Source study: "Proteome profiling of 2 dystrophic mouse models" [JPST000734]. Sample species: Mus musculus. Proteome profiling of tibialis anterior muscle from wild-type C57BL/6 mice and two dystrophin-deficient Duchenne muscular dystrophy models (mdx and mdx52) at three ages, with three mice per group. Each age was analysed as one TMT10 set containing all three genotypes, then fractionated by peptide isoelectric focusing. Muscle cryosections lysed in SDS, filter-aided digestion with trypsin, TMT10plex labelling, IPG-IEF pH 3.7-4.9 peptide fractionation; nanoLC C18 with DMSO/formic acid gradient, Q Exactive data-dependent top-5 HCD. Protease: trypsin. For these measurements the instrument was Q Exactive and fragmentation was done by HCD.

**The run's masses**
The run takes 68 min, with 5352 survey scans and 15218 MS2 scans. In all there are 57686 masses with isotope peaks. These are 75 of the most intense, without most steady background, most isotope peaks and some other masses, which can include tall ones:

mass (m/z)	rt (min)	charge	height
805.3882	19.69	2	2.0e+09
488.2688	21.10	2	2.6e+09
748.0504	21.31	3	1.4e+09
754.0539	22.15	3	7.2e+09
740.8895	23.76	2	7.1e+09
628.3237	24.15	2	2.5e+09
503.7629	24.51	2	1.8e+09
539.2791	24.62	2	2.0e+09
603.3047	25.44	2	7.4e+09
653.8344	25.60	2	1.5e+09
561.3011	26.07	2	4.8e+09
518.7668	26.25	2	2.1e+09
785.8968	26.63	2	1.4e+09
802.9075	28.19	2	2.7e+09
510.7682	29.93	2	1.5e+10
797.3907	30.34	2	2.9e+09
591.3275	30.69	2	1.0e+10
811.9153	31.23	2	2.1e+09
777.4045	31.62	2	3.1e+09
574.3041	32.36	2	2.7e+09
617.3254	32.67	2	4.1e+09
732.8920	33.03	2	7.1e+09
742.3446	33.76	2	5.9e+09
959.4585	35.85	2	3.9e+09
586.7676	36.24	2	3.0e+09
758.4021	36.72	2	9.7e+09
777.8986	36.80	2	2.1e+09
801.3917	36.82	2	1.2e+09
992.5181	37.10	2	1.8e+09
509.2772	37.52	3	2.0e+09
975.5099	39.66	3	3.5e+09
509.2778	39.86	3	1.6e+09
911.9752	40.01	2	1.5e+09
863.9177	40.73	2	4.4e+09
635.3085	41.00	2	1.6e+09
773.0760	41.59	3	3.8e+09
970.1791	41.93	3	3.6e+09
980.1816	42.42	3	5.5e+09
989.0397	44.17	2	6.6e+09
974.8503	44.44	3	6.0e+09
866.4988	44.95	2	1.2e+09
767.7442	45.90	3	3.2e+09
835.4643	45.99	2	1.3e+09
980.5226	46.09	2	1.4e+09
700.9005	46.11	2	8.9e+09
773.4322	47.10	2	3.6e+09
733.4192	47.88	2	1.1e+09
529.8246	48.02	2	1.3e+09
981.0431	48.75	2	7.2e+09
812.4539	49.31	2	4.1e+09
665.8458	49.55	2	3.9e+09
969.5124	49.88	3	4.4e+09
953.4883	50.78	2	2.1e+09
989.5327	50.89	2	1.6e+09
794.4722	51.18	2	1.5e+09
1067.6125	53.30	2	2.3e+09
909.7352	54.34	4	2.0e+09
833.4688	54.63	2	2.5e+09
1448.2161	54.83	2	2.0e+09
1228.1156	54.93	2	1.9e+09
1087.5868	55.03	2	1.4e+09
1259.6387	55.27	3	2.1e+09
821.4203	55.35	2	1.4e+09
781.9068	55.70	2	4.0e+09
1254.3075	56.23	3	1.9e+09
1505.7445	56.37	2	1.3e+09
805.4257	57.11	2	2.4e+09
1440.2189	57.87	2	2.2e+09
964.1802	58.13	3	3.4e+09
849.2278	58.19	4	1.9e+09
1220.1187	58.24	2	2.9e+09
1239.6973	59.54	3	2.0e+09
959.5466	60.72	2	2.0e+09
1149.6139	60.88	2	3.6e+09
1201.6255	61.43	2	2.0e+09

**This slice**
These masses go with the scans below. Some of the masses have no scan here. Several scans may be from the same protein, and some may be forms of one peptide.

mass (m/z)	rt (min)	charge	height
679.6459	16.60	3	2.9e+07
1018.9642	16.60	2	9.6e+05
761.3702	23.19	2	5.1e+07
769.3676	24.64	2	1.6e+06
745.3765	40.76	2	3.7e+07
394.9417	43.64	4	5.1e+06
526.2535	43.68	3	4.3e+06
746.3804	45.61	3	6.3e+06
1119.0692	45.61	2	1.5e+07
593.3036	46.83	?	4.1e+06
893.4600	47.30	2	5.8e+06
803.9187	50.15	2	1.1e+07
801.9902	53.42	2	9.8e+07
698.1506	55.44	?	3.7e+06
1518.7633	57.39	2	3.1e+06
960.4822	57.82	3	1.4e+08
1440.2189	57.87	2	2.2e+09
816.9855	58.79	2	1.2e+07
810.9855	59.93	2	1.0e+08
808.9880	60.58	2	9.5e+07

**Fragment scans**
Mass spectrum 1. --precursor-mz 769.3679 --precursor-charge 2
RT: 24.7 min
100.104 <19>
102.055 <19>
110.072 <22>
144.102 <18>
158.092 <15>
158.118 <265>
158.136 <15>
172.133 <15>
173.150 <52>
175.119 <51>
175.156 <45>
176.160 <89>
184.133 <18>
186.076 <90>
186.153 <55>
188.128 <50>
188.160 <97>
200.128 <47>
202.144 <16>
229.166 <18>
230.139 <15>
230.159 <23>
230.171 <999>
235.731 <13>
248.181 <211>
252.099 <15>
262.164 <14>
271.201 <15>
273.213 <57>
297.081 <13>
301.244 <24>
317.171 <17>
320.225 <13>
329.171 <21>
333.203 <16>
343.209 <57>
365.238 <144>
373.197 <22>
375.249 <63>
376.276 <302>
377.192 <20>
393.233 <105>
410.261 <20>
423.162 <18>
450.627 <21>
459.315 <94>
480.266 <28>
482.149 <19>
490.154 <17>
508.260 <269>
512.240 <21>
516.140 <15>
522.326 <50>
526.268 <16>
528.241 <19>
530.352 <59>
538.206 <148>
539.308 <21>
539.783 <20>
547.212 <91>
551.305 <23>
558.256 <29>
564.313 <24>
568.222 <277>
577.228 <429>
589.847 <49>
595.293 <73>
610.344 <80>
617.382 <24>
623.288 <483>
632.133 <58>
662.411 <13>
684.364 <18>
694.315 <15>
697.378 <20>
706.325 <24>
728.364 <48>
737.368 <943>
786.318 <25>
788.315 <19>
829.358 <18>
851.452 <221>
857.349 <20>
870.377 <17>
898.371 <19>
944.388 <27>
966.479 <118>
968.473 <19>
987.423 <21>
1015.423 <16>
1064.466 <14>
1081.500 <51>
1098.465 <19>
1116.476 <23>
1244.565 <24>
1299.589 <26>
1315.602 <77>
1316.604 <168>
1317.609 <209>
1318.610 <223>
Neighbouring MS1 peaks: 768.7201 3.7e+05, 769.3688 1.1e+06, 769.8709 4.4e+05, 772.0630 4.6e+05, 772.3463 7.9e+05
Sequences that fit:
1. (tmt)-YDDM(diox)ASAM(ox)K(tmt) | probable
From: 14-3-3 protein eta (Ywhah, P68510)
Peak identities: [(230.17, "cleaved tag"), (365.24, "a(1)"), (376.28, "y(1)"), (393.23, "b(1)"), (459.32, "y(2)-CH4SO"), (480.27, "a(2)"), (508.26, "b(2)"), (530.35, "y(3)-CH4SO"), (595.29, "a(3)"), (617.38, "y(4)-CH4SO"), (623.29, "b(3)"), (737.37, "p-CH4SO 2+"), (786.32, "b(4)"), (829.36, "a(5)"), (851.45, "y(6)-CH4SO"), (857.35, "b(5)"), (944.39, "b(6)"), (966.48, "y(7)-CH4SO"), (987.42, "a(7)"), (1015.42, "b(7)"), (1081.50, "y(8)-CH4SO"), (1098.47, "b(8)-CH4SO")]

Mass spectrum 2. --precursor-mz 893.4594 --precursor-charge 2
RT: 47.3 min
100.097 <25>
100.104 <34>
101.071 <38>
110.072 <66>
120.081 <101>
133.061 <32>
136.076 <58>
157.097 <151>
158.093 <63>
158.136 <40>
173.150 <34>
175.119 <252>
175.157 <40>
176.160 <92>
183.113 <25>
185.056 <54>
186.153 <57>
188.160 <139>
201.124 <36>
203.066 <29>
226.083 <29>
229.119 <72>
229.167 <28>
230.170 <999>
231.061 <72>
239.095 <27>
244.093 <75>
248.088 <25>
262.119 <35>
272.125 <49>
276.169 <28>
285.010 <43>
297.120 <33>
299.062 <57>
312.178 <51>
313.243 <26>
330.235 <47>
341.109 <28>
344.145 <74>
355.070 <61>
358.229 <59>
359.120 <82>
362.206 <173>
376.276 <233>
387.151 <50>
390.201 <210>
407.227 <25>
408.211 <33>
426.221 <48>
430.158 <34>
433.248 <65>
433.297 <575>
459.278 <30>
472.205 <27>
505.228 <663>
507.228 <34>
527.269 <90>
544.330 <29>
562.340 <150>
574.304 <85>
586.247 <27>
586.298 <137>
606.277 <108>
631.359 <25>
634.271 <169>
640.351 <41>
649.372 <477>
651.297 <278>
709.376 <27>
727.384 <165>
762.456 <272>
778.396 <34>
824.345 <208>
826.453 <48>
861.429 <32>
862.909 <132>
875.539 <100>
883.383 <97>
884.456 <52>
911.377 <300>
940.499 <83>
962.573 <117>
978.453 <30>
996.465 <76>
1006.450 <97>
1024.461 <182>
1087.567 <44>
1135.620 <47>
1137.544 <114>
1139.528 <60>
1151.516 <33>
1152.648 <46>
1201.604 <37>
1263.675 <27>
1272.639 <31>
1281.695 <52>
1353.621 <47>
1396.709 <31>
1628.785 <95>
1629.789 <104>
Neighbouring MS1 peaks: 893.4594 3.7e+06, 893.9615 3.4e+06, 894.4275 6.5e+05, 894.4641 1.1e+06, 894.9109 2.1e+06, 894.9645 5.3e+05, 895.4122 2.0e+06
Sequences that fit:
1. (tmt)-C(cam)DEW(kyn)SIISEGK(tmt) | probable
From: Serotransferrin (Tf, Q921I1)
Peak identities: [(183.11, "internal SI-H2O"), (201.12, "internal SI"), (230.17, "cleaved tag"), (362.21, "a(1)"), (376.28, "y(1)"), (390.20, "b(1)"), (433.30, "y(2)"), (505.23, "b(2)"), (544.33, "y(3)-H2O"), (562.34, "y(3)"), (606.28, "a(3)"), (631.36, "y(4)-H2O"), (634.27, "b(3)"), (649.37, "y(4)"), (762.46, "y(5)"), (824.35, "b(4)"), (875.54, "y(6)"), (883.38, "a(5)"), (884.46, "p-H2O 2+"), (911.38, "b(5)"), (962.57, "y(7)"), (996.47, "a(6)"), (1006.45, "b(6)-H2O"), (1024.46, "b(6)"), (1135.62, "y(8)-NH3"), (1137.54, "b(7)"), (1152.65, "y(8)"), (1263.68, "y(9)-H2O"), (1281.70, "y(9)"), (1353.62, "b(9)"), (1396.71, "y(10)")]

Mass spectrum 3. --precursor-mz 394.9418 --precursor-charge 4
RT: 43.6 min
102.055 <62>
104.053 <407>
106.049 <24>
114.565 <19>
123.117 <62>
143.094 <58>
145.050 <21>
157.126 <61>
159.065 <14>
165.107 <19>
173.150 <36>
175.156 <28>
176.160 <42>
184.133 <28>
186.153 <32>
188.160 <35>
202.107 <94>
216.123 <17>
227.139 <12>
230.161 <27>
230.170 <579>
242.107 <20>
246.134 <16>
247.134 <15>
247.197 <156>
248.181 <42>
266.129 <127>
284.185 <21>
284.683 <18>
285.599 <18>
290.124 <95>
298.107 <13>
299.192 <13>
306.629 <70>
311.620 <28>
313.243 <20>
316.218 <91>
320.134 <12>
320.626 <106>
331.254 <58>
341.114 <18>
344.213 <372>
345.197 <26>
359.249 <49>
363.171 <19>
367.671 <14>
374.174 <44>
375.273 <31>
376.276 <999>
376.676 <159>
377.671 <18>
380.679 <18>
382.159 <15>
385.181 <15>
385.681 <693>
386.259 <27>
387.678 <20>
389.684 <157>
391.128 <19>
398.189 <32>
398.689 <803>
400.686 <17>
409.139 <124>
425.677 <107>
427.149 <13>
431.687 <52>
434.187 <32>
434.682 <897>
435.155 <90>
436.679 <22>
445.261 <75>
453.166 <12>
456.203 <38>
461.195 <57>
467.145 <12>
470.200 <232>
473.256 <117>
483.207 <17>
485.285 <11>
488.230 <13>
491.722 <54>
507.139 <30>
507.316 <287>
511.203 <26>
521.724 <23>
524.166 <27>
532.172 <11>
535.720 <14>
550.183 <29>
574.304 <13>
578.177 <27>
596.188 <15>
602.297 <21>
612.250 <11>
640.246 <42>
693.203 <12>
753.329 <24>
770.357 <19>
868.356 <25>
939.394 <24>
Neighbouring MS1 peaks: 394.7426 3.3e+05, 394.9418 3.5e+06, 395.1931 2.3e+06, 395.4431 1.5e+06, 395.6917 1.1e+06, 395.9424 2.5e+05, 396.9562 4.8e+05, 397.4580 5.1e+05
Sequences that fit:
1. (tmt)-NEELDAMMK(tmt), carrying a calcium ion in place of two protons (+37.947 Da) at an undetermined site | probable
From: Myosin regulatory light chain 11 (Myl11, P97457)
Peak identities: [(102.06, "imm. E"), (104.05, "imm. M"), (230.17, "cleaved tag"), (316.22, "a(1)"), (344.21, "b(1)"), (359.25, "y(1)-NH3"), (376.28, "y(1)"), (483.21, "a(2)"), (507.32, "y(2)"), (511.20, "b(2)"), (612.25, "a(3)"), (640.25, "b(3)"), (753.33, "b(4)"), (868.36, "b(5)"), (939.39, "b(6)")]

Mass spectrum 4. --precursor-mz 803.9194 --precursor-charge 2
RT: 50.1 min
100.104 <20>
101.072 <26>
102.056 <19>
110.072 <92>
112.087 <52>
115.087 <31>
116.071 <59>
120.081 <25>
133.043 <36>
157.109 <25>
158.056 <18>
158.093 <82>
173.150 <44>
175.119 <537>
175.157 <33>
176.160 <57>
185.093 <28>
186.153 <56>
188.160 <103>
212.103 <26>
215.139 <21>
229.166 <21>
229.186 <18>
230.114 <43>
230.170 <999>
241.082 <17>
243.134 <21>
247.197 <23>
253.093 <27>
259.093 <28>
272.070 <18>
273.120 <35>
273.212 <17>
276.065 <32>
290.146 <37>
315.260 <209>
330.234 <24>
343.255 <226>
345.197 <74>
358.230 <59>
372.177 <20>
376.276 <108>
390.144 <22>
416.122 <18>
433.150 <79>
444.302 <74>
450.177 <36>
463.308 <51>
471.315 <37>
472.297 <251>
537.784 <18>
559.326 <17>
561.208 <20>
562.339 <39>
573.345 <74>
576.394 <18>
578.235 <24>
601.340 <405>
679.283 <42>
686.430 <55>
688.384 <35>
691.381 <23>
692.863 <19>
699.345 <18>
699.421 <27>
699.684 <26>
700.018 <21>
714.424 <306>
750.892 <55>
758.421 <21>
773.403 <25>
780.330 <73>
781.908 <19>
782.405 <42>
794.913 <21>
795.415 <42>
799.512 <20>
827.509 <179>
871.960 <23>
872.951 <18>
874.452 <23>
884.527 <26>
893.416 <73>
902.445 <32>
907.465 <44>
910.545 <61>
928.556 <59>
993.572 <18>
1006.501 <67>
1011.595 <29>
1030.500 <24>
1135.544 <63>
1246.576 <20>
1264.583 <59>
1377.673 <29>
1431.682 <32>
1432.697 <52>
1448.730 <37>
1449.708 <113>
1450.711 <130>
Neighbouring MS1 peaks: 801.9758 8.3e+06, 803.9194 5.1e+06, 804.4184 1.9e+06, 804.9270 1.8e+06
Sequences that fit:
1. (tmt)-LEELLTTQC(cam)DR | confident
From: Myosin regulatory light chain 11 (Myl11, P97457)
Peak identities: [(101.07, "imm. Q"), (102.06, "imm. E"), (112.09, "imm. R-NH3"), (133.04, "imm. C(cam)"), (157.11, "y(1)-H2O"), (158.09, "y(1)-NH3"), (175.12, "y(1)"), (212.10, "internal TQ-H2O"), (215.14, "internal LT"), (230.11, "internal TQ"), (230.17, "cleaved tag"), (241.08, "internal EE-H2O"), (243.13, "internal EL"), (259.09, "internal EE"), (273.12, "y(2)-NH3"), (276.07, "internal C(cam)D"), (290.15, "y(2)"), (315.26, "a(1)"), (343.26, "b(1)"), (372.18, "internal EEL"), (390.14, "internal TQC(cam)"), (433.15, "y(3)-NH3"), (444.30, "a(2)"), (450.18, "y(3)"), (472.30, "b(2)"), (561.21, "y(4)-NH3"), (573.35, "a(3)"), (578.24, "y(4)"), (601.34, "b(3)"), (679.28, "y(5)"), (686.43, "a(4)"), (714.42, "b(4)"), (780.33, "y(6)"), (794.91, "p-H2O 2+"), (799.51, "a(5)"), (827.51, "b(5)"), (893.42, "y(7)"), (910.55, "b(6)-H2O"), (928.56, "b(6)"), (1006.50, "y(8)"), (1011.60, "b(7)-H2O"), (1135.54, "y(9)"), (1246.58, "y(10)-H2O"), (1264.58, "y(10)")]

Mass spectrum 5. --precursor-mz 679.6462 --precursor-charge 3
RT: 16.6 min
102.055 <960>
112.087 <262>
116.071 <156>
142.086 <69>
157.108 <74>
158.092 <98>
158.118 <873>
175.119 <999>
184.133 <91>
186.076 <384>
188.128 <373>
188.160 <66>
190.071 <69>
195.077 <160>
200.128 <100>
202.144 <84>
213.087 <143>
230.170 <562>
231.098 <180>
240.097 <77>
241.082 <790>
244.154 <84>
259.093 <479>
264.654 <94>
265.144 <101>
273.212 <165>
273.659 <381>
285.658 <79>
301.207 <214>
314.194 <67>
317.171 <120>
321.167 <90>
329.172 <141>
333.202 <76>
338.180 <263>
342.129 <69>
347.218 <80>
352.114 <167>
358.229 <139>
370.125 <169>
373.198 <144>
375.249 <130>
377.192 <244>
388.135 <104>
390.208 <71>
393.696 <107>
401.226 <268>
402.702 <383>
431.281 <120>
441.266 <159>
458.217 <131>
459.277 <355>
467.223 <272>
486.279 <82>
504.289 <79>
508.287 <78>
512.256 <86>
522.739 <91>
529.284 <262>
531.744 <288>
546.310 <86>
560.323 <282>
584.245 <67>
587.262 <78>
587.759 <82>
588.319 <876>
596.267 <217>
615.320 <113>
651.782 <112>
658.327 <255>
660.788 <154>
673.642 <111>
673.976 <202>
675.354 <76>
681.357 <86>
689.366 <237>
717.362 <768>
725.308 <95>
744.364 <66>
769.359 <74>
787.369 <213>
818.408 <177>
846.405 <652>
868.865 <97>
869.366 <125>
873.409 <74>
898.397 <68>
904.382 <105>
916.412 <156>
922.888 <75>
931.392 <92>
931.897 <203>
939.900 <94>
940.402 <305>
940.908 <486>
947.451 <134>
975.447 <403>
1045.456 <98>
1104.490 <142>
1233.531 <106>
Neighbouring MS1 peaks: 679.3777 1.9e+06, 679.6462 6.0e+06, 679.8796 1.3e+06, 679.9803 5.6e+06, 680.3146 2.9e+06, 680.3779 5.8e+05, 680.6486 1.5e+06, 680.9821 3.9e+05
Sequences that fit:
1. (tmt)-AGTEEEEEEEEQSRR | confident
From: Proteasome assembly chaperone 1 (Psmg1, Q9JK23)
Peak identities: [(102.06, "imm. E"), (112.09, "imm. R-NH3"), (157.11, "y(1)-H2O"), (158.09, "y(1)-NH3"), (175.12, "y(1)"), (213.09, "internal TE-H2O"), (230.17, "cleaved tag"), (231.10, "internal TE"), (241.08, "internal EE-H2O"), (259.09, "internal EE"), (264.65, "y(4)-H2O 2+"), (265.14, "y(4)-NH3 2+"), (273.21, "a(1)"), (273.66, "y(4) 2+"), (301.21, "b(1)"), (314.19, "y(2)-NH3"), (329.17, "y(5)-H2O 2+"), (338.18, "y(5) 2+"), (358.23, "b(2)"), (370.13, "internal EEE-H2O"), (388.14, "internal EEE"), (393.70, "y(6)-H2O 2+"), (401.23, "y(3)-NH3"), (402.70, "y(6) 2+"), (431.28, "a(3)"), (441.27, "b(3)-H2O"), (458.22, "y(7)-H2O 2+"), (459.28, "b(3)"), (467.22, "y(7) 2+"), (522.74, "y(8)-H2O 2+"), (529.28, "y(4)-NH3"), (531.74, "y(8) 2+"), (546.31, "y(4)"), (560.32, "a(4)"), (587.26, "y(9)-H2O 2+"), (587.76, "y(9)-H2O 2+ iso1"), (588.32, "b(4)"), (596.27, "y(9) 2+"), (651.78, "y(10)-H2O 2+"), (658.33, "y(5)-NH3"), (660.79, "y(10) 2+"), (673.64, "p-H2O 3+"), (673.98, "p-NH3 3+"), (675.35, "y(5)"), (689.37, "a(5)"), (717.36, "b(5)"), (725.31, "y(11) 2+"), (787.37, "y(6)-NH3"), (818.41, "a(6)"), (846.41, "b(6)"), (868.87, "y(14) 2+"), (869.37, "y(14) 2+ iso1"), (916.41, "y(7)-NH3"), (947.45, "a(7)"), (975.45, "b(7)"), (1045.46, "y(8)-NH3"), (1104.49, "b(8)"), (1233.53, "b(9)")]

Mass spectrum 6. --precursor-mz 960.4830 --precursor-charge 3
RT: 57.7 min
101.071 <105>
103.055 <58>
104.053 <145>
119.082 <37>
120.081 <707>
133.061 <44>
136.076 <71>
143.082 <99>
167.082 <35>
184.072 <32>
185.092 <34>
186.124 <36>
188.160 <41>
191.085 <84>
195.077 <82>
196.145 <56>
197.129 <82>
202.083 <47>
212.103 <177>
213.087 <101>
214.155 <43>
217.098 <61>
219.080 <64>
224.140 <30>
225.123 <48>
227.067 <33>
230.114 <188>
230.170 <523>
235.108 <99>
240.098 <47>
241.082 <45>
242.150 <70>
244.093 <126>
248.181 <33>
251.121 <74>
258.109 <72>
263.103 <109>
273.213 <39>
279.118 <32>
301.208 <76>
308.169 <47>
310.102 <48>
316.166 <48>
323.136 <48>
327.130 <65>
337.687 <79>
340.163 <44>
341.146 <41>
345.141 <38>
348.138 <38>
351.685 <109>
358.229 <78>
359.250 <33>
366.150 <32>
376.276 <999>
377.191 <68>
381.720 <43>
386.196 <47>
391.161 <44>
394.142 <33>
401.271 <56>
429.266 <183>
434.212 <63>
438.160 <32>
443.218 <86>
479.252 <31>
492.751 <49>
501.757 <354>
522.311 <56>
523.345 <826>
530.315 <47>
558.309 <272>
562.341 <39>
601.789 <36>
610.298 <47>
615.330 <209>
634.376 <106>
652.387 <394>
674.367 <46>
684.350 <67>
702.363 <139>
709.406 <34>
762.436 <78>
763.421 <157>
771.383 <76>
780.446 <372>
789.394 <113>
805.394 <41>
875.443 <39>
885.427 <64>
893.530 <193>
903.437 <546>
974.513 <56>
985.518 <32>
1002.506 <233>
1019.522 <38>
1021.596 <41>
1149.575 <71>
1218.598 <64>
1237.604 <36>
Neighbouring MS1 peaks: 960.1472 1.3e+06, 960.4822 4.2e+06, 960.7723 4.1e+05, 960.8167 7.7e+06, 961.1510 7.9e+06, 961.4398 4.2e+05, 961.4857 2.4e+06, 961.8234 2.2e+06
Sequences that fit:
1. (tmt)-AGAEGSSNVFSMFDQTQIQEFK(tmt) | confident
From: Myosin regulatory light chain 11 (Myl11, P97457)
Peak identities: [(101.07, "imm. Q"), (104.05, "imm. M"), (120.08, "imm. F"), (184.07, "internal SN-H2O"), (191.09, "internal SM-CO"), (202.08, "internal SN"), (212.10, "internal QT-H2O"), (214.16, "internal QI-CO"), (217.10, "internal FS-H2O"), (219.08, "internal SM"), (230.11, "internal QT"), (230.17, "cleaved tag"), (235.11, "internal FS"), (240.10, "internal QE-H2O"), (242.15, "internal QI"), (244.09, "internal DQ"), (251.12, "internal MF-CO"), (258.11, "internal QE"), (263.10, "internal FD"), (273.21, "a(1)"), (279.12, "internal MF"), (301.21, "b(1)"), (327.13, "internal DQT-H2O"), (345.14, "internal DQT"), (348.14, "internal FSM-H2O"), (358.23, "b(2)"), (359.25, "y(1)-NH3"), (366.15, "internal FSM"), (376.28, "y(1)"), (381.72, "y(4)-H2O 2+"), (391.16, "internal FDQ"), (394.14, "internal MFD"), (401.27, "a(3)"), (429.27, "b(3)"), (523.35, "y(2)"), (530.32, "a(4)"), (558.31, "b(4)"), (615.33, "b(5)"), (634.38, "y(3)-H2O"), (652.39, "y(3)"), (674.37, "a(6)"), (684.35, "b(6)-H2O"), (702.36, "b(6)"), (762.44, "y(4)-H2O"), (763.42, "y(4)-NH3"), (771.38, "b(7)-H2O"), (780.45, "y(4)"), (789.39, "b(7)"), (875.44, "a(8)"), (885.43, "b(8)-H2O"), (893.53, "y(5)"), (903.44, "b(8)"), (974.51, "a(9)"), (1002.51, "b(9)"), (1021.60, "y(6)"), (1149.58, "b(10)"), (1218.60, "b(11)-H2O")]

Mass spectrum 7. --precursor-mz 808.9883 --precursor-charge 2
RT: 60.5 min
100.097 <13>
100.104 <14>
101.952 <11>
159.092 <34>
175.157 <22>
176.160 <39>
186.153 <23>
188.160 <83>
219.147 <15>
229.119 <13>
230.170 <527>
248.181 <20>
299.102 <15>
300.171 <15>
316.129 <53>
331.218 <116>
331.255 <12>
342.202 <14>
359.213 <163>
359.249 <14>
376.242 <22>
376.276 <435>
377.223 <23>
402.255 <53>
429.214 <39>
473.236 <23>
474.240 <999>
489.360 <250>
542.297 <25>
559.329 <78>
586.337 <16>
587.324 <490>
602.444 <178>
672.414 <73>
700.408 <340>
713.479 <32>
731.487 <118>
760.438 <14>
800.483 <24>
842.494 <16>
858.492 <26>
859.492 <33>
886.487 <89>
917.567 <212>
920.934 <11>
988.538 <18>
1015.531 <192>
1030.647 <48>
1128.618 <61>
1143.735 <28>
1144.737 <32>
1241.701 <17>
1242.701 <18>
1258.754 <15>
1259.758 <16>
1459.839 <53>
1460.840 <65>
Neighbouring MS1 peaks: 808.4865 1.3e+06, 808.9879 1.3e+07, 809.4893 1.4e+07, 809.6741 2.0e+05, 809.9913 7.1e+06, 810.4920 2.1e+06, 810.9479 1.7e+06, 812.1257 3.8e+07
Sequences that fit:
1. (tmt)-EDLIWEILK(tmt) | confident
From: Serotransferrin (Tf, Q921I1)
Peak identities: [(159.09, "imm. W"), (229.12, "internal DL"), (230.17, "cleaved tag"), (300.17, "internal IW"), (316.13, "internal WE"), (331.22, "a(1)"), (342.20, "internal DLI"), (359.21, "b(1)"), (359.25, "y(1)-NH3"), (376.28, "y(1)"), (429.21, "internal IWE"), (474.24, "b(2)"), (489.36, "y(2)"), (542.30, "internal LIWE"), (559.33, "a(3)"), (587.32, "b(3)"), (602.44, "y(3)"), (672.41, "a(4)"), (700.41, "b(4)"), (713.48, "y(4)-H2O"), (731.49, "y(4)"), (858.49, "a(5)"), (886.49, "b(5)"), (917.57, "y(5)"), (1015.53, "b(6)"), (1030.65, "y(6)"), (1128.62, "b(7)"), (1143.74, "y(7)"), (1144.74, "y(7) iso1"), (1241.70, "b(8)"), (1242.70, "b(8) iso1"), (1258.75, "y(8)"), (1259.76, "y(8) iso1")]

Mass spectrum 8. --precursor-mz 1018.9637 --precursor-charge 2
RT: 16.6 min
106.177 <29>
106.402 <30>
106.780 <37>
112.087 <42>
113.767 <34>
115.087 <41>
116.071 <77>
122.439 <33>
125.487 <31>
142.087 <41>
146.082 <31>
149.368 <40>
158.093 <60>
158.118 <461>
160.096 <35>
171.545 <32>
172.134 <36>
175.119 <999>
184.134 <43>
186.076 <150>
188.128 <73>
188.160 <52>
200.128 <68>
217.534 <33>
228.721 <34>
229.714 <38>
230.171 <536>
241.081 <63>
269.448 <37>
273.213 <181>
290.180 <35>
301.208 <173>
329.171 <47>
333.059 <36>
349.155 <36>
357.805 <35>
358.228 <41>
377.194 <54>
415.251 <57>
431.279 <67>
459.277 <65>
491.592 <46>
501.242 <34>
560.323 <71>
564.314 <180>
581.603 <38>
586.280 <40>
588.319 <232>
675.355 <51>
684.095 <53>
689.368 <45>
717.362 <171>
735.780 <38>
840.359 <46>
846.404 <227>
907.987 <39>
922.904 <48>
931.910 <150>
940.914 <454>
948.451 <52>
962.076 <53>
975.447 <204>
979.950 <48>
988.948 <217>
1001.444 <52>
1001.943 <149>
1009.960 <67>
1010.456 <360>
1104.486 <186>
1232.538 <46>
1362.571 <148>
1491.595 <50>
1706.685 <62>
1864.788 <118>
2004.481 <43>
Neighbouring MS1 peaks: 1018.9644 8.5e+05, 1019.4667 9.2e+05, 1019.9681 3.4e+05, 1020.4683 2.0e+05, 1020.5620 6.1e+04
Same neutral mass as scan 5, in a different charge state and at about the same time. The peaks in common include that scan's b(3), b(4), b(5), b(6), b(7), b(8), y(1) and y(5).
Sequences that fit:
1. (tmt)-AGTEEEEEEEEQSRR | confident
From: Proteasome assembly chaperone 1 (Psmg1, Q9JK23)
Peak identities: [(112.09, "imm. R-NH3"), (158.09, "y(1)-NH3"), (175.12, "y(1)"), (230.17, "cleaved tag"), (273.21, "a(1)"), (301.21, "b(1)"), (358.23, "b(2)"), (431.28, "a(3)"), (459.28, "b(3)"), (501.24, "internal EQSR"), (560.32, "a(4)"), (588.32, "b(4)"), (675.36, "y(5)"), (689.37, "a(5)"), (717.36, "b(5)"), (840.36, "y(13) 2+"), (846.40, "b(6)"), (922.90, "b(14)-H2O 2+"), (931.91, "b(14) 2+"), (975.45, "b(7)"), (1009.96, "p-H2O 2+"), (1010.46, "p-NH3 2+"), (1104.49, "b(8)"), (1362.57, "b(10)")]

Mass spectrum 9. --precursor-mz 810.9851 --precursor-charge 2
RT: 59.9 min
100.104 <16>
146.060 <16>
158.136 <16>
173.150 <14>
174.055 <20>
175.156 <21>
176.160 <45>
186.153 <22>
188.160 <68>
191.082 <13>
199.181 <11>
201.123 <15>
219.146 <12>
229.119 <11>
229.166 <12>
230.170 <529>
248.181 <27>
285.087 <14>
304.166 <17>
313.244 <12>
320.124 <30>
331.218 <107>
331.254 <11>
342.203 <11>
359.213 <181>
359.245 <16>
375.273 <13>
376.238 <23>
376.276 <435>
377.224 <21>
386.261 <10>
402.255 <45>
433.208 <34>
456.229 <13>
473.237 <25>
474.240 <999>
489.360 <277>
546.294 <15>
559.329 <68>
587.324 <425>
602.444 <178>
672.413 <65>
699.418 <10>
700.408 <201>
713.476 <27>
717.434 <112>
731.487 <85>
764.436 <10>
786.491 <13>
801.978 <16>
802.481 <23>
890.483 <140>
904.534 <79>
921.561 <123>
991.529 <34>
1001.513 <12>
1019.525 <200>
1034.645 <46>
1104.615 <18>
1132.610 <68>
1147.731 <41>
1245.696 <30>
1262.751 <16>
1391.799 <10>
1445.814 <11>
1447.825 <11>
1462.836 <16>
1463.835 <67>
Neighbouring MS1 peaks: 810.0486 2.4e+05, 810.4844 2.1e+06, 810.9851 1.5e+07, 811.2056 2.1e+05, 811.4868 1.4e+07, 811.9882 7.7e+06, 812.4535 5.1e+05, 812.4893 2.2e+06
Against scan 7, the neutral mass is about 3.99 Da heavier. Shared peaks include that scan's b(1), b(2), b(3), b(4), y(1), y(2), y(3) and y(4). Moved by the same mass: scan 7's b(5) to 890.48, b(6) to 1019.53, b(7) to 1132.61, b(8) to 1245.70, y(5) to 921.56.
Sequences that fit:
1. (tmt)-EDLIW(kyn)EILK(tmt) | probable
From: Serotransferrin (Tf, Q921I1)
Peak identities: [(201.12, "internal DL-CO"), (229.12, "internal DL"), (230.17, "cleaved tag"), (304.17, "internal IW(kyn)"), (320.12, "internal W(kyn)E"), (331.22, "a(1)"), (342.20, "internal DLI"), (359.21, "b(1)"), (359.25, "y(1)-NH3"), (376.28, "y(1)"), (433.21, "internal IW(kyn)E"), (456.23, "b(2)-H2O"), (474.24, "b(2)"), (489.36, "y(2)"), (546.29, "internal LIW(kyn)E"), (559.33, "a(3)"), (587.32, "b(3)"), (602.44, "y(3)"), (672.41, "a(4)"), (700.41, "b(4)"), (713.48, "y(4)-H2O"), (731.49, "y(4)"), (801.98, "p-H2O 2+"), (802.48, "p-H2O 2+ iso1"), (890.48, "b(5)"), (904.53, "y(5)-NH3"), (921.56, "y(5)"), (991.53, "a(6)"), (1001.51, "b(6)-H2O"), (1019.53, "b(6)"), (1034.65, "y(6)"), (1104.62, "a(7)"), (1132.61, "b(7)"), (1147.73, "y(7)"), (1245.70, "b(8)"), (1262.75, "y(8)")]

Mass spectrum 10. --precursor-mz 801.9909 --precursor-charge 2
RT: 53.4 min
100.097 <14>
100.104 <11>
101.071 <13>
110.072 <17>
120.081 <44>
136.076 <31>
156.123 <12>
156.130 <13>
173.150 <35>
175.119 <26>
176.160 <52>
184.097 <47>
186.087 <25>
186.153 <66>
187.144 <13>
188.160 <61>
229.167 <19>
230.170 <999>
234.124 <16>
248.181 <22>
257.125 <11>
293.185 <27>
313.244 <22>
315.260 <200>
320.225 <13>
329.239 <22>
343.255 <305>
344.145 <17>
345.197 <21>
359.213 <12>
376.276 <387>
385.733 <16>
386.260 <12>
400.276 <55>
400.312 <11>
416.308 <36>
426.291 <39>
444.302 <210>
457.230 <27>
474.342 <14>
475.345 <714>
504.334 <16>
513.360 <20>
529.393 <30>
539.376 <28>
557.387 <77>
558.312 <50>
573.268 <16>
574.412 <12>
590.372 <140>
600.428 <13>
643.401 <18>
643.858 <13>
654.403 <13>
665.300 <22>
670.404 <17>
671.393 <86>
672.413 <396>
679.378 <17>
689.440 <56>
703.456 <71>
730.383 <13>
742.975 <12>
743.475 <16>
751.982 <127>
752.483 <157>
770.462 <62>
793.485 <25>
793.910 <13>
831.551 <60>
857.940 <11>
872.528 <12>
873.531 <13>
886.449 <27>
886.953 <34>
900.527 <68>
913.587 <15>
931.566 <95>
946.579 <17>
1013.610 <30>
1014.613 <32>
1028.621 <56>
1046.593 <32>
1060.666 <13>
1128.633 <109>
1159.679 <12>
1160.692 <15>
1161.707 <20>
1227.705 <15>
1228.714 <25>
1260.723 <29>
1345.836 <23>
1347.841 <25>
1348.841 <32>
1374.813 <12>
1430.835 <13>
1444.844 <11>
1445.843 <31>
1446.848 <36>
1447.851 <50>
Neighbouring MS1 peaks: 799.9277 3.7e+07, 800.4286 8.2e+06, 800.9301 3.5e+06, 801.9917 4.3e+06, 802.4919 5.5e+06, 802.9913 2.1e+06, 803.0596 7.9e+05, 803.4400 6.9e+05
Sequences that fit:
1. (tmt)-LTLDK(succ)LDVK(tmt) | probable
From: Phosphoglycerate kinase 1 (Pgk1, P09411)
Peak identities: [(230.17, "cleaved tag"), (315.26, "a(1)"), (343.26, "b(1)"), (344.15, "internal DK(succ)"), (376.28, "y(1)"), (416.31, "a(2)"), (426.29, "b(2)-H2O"), (444.30, "b(2)"), (457.23, "internal LDK(succ)"), (475.35, "y(2)"), (529.39, "a(3)"), (539.38, "b(3)-H2O"), (557.39, "b(3)"), (590.37, "y(3)"), (654.40, "b(4)-H2O"), (672.41, "b(4)"), (703.46, "y(4)"), (793.49, "p-NH3 2+"), (872.53, "a(5)"), (900.53, "b(5)"), (931.57, "y(5)"), (1013.61, "b(6)"), (1014.61, "b(6) iso1"), (1046.59, "y(6)"), (1128.63, "b(7)"), (1159.68, "y(7)"), (1160.69, "y(7) iso1"), (1227.71, "b(8)"), (1260.72, "y(8)")]

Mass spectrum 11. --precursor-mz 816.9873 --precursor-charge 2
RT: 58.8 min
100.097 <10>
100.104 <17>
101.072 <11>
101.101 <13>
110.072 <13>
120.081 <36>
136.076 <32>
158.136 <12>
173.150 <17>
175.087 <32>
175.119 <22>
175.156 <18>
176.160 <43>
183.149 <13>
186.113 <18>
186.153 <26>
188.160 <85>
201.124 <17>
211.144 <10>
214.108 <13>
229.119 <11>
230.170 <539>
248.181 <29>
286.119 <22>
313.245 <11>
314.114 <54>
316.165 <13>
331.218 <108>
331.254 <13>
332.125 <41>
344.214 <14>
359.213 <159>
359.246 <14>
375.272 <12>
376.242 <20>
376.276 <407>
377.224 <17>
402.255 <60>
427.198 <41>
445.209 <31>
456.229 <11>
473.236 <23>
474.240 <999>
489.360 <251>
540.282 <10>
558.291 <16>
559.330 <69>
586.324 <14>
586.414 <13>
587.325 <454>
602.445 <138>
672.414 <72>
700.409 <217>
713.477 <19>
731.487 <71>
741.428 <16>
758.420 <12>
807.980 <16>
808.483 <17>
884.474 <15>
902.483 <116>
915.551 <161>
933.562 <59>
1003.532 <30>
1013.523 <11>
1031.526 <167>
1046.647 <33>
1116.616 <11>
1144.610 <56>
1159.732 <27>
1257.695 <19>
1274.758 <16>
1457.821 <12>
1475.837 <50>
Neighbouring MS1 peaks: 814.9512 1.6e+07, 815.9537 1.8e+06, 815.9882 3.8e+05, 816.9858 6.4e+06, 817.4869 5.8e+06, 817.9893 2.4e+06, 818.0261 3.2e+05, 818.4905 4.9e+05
Compared with scan 7, this peptide measures about 16.00 Da heavier. The peaks in common include that scan's b(1), b(2), b(3), b(4), y(1), y(2), y(3) and y(4). Shifted by that mass: scan 7's b(5) to 902.48, b(6) to 1031.53, b(7) to 1144.61, b(8) to 1257.70, y(5) to 933.56.
Sequences that fit:
1. (tmt)-EDLIW(ox)EILK(tmt) | probable
From: Serotransferrin (Tf, Q921I1)
Peak identities: [(201.12, "internal DL-CO"), (229.12, "internal DL"), (230.17, "cleaved tag"), (314.11, "internal W(ox)E-H2O"), (316.17, "internal IW(ox)"), (331.22, "a(1)"), (332.13, "internal W(ox)E"), (359.21, "b(1)"), (359.25, "y(1)-NH3"), (376.28, "y(1)"), (427.20, "internal IW(ox)E-H2O"), (445.21, "internal IW(ox)E"), (456.23, "b(2)-H2O"), (474.24, "b(2)"), (489.36, "y(2)"), (558.29, "internal LIW(ox)E"), (559.33, "a(3)"), (587.33, "b(3)"), (602.45, "y(3)"), (672.41, "a(4)"), (700.41, "b(4)"), (713.48, "y(4)-H2O"), (731.49, "y(4)"), (807.98, "p-H2O 2+"), (808.48, "p-H2O 2+ iso1"), (884.47, "b(5)-H2O"), (902.48, "b(5)"), (915.55, "y(5)-H2O"), (933.56, "y(5)"), (1003.53, "a(6)"), (1013.52, "b(6)-H2O"), (1031.53, "b(6)"), (1046.65, "y(6)"), (1116.62, "a(7)"), (1144.61, "b(7)"), (1159.73, "y(7)"), (1257.70, "b(8)"), (1274.76, "y(8)")]

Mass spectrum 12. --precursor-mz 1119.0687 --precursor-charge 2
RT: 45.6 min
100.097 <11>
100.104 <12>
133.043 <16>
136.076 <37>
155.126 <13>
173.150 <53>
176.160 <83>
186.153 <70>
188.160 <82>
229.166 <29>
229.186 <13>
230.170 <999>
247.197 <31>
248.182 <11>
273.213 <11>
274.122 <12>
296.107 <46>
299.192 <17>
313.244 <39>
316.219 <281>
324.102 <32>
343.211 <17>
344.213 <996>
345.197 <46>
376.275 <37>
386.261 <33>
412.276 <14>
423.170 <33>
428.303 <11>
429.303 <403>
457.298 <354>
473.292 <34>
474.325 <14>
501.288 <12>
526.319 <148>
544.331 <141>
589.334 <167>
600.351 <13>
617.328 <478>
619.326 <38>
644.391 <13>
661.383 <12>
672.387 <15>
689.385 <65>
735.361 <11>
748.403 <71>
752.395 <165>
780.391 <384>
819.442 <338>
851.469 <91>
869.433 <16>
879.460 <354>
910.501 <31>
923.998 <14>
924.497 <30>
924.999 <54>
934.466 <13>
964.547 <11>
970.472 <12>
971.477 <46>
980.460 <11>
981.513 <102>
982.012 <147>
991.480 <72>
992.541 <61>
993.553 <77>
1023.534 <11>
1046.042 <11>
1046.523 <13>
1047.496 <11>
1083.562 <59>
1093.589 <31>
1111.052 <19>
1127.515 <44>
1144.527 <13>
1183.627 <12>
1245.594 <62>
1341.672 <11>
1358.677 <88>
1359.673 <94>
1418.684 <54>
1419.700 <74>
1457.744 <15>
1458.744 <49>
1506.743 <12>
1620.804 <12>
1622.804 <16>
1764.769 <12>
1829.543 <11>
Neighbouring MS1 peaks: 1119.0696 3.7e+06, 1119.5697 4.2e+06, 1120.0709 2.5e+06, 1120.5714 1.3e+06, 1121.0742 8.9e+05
Sequences that fit:
1. (tmt)-NIC(cam)YVITH(ox)GDAK(tmt)DQE | probable
From: Myosin regulatory light chain 11 (Myl11, P97457)
Peak identities: [(133.04, "imm. C(cam)"), (136.08, "imm. Y"), (230.17, "cleaved tag"), (274.12, "internal IC(cam)"), (296.11, "internal C(cam)Y-CO"), (316.22, "a(1)"), (324.10, "internal C(cam)Y"), (344.21, "b(1)"), (423.17, "internal C(cam)YV"), (429.30, "a(2)"), (457.30, "b(2)"), (473.29, "internal K(tmt)D"), (544.33, "internal DAK(tmt)"), (589.33, "a(3)"), (617.33, "b(3)"), (672.39, "internal AK(tmt)DQ"), (748.40, "y(4)"), (752.40, "a(4)"), (780.39, "b(4)"), (819.44, "y(5)"), (851.47, "a(5)"), (879.46, "b(5)"), (924.00, "b(12) 2+"), (924.50, "b(12) 2+ iso1"), (925.00, "b(12) 2+ iso2"), (934.47, "y(6)"), (964.55, "a(6)"), (981.51, "b(13) 2+"), (982.01, "b(13) 2+ iso1"), (991.48, "y(7)"), (992.54, "b(6)"), (993.55, "b(6) iso1"), (1093.59, "b(7)"), (1127.52, "y(8)-NH3"), (1245.59, "y(9)"), (1358.68, "y(10)"), (1359.67, "y(10) iso1"), (1418.68, "b(10)"), (1457.74, "y(11)"), (1620.80, "y(12)")]

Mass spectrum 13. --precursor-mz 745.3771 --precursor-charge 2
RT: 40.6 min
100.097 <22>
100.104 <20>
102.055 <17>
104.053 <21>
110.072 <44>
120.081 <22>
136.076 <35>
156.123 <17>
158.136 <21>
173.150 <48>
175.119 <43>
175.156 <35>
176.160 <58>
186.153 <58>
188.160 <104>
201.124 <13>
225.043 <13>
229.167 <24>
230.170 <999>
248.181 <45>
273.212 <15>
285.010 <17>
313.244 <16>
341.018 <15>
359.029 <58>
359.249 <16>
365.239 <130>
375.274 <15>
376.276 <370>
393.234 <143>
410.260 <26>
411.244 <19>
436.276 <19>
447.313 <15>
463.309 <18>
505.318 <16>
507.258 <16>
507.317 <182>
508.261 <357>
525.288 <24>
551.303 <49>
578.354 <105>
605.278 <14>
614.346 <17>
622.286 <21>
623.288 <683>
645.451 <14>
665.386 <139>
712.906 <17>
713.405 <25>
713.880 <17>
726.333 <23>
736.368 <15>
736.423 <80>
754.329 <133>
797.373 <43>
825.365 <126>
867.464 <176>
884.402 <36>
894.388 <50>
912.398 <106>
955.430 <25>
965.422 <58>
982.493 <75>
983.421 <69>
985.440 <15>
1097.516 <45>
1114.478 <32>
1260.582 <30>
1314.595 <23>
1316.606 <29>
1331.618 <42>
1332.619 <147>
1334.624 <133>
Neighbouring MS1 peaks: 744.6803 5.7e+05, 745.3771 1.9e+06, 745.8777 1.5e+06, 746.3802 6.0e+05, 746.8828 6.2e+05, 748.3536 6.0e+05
Against scan 1, the neutral mass is about 47.98 Da lighter. Shared peaks include that scan's b(1), b(2), b(3) and y(1).
Sequences that fit:
1. (tmt)-YDDMASAMK(tmt) | confident
From: 14-3-3 protein eta (Ywhah, P68510)
Peak identities: [(104.05, "imm. M"), (136.08, "imm. Y"), (230.17, "cleaved tag"), (359.25, "y(1)-NH3"), (365.24, "a(1)"), (376.28, "y(1)"), (393.23, "b(1)"), (507.32, "y(2)"), (508.26, "b(2)"), (578.35, "y(3)"), (605.28, "b(3)-H2O"), (623.29, "b(3)"), (665.39, "y(4)"), (726.33, "a(4)"), (736.37, "p-H2O 2+"), (736.42, "y(5)"), (754.33, "b(4)"), (797.37, "a(5)"), (825.37, "b(5)"), (867.46, "y(6)"), (884.40, "a(6)"), (894.39, "b(6)-H2O"), (912.40, "b(6)"), (965.42, "b(7)-H2O"), (982.49, "y(7)"), (1097.52, "y(8)"), (1114.48, "b(8)")]

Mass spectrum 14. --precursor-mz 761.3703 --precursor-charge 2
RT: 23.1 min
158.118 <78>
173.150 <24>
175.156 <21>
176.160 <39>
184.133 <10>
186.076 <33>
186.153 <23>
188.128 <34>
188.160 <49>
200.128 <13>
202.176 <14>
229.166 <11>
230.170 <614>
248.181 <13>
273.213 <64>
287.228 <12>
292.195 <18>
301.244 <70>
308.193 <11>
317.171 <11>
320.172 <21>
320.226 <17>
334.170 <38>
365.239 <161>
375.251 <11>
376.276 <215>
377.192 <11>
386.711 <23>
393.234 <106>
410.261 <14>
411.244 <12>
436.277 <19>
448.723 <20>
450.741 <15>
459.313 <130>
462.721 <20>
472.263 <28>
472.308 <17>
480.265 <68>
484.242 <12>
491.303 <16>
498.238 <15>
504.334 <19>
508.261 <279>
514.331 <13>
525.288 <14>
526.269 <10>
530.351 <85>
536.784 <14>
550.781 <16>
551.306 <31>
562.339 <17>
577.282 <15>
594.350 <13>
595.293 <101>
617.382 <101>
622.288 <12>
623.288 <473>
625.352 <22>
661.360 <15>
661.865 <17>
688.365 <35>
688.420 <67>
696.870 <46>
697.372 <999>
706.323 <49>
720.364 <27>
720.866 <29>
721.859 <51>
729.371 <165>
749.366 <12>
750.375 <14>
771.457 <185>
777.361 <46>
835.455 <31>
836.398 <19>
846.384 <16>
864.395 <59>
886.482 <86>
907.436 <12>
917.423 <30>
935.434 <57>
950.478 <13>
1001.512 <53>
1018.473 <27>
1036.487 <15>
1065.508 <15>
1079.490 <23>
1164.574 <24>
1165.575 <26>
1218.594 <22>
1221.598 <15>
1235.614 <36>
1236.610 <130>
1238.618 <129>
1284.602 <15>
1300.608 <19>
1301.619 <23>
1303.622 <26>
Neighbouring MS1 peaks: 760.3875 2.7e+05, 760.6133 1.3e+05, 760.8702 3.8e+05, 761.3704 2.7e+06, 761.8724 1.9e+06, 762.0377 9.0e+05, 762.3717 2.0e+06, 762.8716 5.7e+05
Compared with scan 1, this peptide measures about 16.00 Da lighter. The peaks in common include scan 1's b(1), b(2), b(3) and y(1).
Sequences that fit:
1. (tmt)-YDDM(ox)ASAM(ox)K(tmt) | probable
From: 14-3-3 protein eta (Ywhah, P68510)
Peak identities: [(230.17, "cleaved tag"), (365.24, "a(1)"), (376.28, "y(1)"), (393.23, "b(1)"), (459.31, "y(2)-CH4SO"), (480.27, "a(2)"), (508.26, "b(2)"), (530.35, "y(3)-CH4SO"), (594.35, "y(3)"), (595.29, "a(3)"), (617.38, "y(4)-CH4SO"), (623.29, "b(3)"), (688.42, "y(5)-CH4SO"), (706.32, "b(4)-CH4SO"), (729.37, "p-CH4SO 2+"), (777.36, "b(5)-CH4SO"), (835.46, "y(6)-CH4SO"), (864.40, "b(6)-CH4SO"), (935.43, "b(7)-CH4SO"), (950.48, "y(7)-CH4SO"), (1065.51, "y(8)-CH4SO")]

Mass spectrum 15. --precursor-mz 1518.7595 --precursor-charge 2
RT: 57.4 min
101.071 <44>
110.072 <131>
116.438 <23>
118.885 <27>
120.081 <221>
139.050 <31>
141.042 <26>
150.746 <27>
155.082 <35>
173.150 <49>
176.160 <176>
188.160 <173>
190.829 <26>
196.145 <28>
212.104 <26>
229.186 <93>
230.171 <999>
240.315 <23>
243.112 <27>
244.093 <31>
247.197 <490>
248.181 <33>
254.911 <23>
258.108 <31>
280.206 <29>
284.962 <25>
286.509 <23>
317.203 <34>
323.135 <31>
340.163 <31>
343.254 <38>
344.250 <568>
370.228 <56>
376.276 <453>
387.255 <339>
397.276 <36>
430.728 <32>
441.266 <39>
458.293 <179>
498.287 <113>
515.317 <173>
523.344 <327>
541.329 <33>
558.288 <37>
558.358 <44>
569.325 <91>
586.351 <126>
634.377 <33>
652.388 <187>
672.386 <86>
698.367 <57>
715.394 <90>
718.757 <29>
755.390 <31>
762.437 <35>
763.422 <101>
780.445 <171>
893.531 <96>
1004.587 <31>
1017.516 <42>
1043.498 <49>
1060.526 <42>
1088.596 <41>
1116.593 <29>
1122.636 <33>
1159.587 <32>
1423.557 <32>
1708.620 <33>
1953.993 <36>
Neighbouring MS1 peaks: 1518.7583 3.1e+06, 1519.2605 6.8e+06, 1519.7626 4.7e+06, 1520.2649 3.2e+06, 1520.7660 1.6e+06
Against scan 6, this peptide measures about 157.08 Da heavier. Shared peaks include that scan's y(1), y(2), y(3), y(4) and y(5). Moved by the same mass: scan 6's b(1) to 458.29 (b(2) here), b(2) to 515.32 (b(3) here), b(3) to 586.35 (b(4) here), b(4) to 715.39 (b(5) here), b(8) to 1060.53 (b(9) here).
Sequences that fit:
1. (tmt)-R(cit)AGAEGSSNVFSMFDQTQIQEFK(tmt) | probable
From: Myosin regulatory light chain 11 (Myl11, P97457)
Peak identities: [(101.07, "imm. Q"), (120.08, "imm. F"), (230.17, "cleaved tag"), (244.09, "internal DQ"), (258.11, "internal QE"), (376.28, "y(1)"), (387.26, "b(1)"), (441.27, "b(2)-NH3"), (458.29, "b(2)"), (498.29, "b(3)-NH3"), (515.32, "b(3)"), (523.34, "y(2)"), (558.36, "a(4)"), (569.33, "b(4)-NH3"), (586.35, "b(4)"), (634.38, "y(3)-H2O"), (652.39, "y(3)"), (698.37, "b(5)-NH3"), (715.39, "b(5)"), (755.39, "b(6)-NH3"), (762.44, "y(4)-H2O"), (763.42, "y(4)-NH3"), (780.45, "y(4)"), (893.53, "y(5)"), (1043.50, "b(9)-NH3"), (1060.53, "b(9)"), (1122.64, "y(7)"), (1159.59, "b(10)")]

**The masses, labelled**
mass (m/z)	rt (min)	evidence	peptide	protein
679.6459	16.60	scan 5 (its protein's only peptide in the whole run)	(tmt)-AGTEEEEEEEEQSRR	Psmg1 (rests on one peptide)
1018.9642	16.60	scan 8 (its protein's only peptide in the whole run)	(tmt)-AGTEEEEEEEEQSRR	Psmg1 (rests on one peptide)
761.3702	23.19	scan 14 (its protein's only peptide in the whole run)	(tmt)-YDDM(ox)ASAM(ox)K(tmt)	Ywhah (rests on one peptide)
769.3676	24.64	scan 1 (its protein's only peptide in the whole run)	(tmt)-YDDM(diox)ASAM(ox)K(tmt)	Ywhah (rests on one peptide)
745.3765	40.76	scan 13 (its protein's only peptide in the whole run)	(tmt)-YDDMASAMK(tmt)	Ywhah (rests on one peptide)
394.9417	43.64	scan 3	(tmt)-NEELDAMMK(tmt) plus a calcium ion in place of two protons (+37.947 Da), site not determined	Myl11
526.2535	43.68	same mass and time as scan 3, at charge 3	(tmt)-NEELDAMMK(tmt) with a calcium ion in place of two protons (+37.947 Da) (unlocalised)	Myl11
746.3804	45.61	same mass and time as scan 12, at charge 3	(tmt)-NIC(cam)YVITH(ox)GDAK(tmt)DQE	Myl11
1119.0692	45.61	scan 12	(tmt)-NIC(cam)YVITH(ox)GDAK(tmt)DQE	Myl11
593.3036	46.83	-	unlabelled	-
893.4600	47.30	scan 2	(tmt)-C(cam)DEW(kyn)SIISEGK(tmt)	Tf
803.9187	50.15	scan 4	(tmt)-LEELLTTQC(cam)DR	Myl11
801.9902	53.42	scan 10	(tmt)-LTLDK(succ)LDVK(tmt)	Pgk1
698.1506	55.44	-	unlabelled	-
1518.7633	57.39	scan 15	(tmt)-R(cit)AGAEGSSNVFSMFDQTQIQEFK(tmt)	Myl11
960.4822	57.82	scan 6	(tmt)-AGAEGSSNVFSMFDQTQIQEFK(tmt)	Myl11
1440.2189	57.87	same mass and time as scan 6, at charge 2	(tmt)-AGAEGSSNVFSMFDQTQIQEFK(tmt)	Myl11
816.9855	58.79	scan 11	(tmt)-EDLIW(ox)EILK(tmt)	Tf
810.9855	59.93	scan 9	(tmt)-EDLIW(kyn)EILK(tmt)	Tf
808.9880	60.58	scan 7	(tmt)-EDLIWEILK(tmt)	Tf

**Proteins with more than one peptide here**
- Scans 2, 7, 9 and 11: 2 peptides of Serotransferrin (Tf, Q921I1). These scans cover residues 279-287 and 373-383 of its 697 residues.
- Scans 3, 4, 6, 12 and 15: 5 peptides of Myosin regulatory light chain 11 (Myl11, P97457). These scans cover residues 9-31, 64-72, 120-130 and 155-169 of its 169 residues.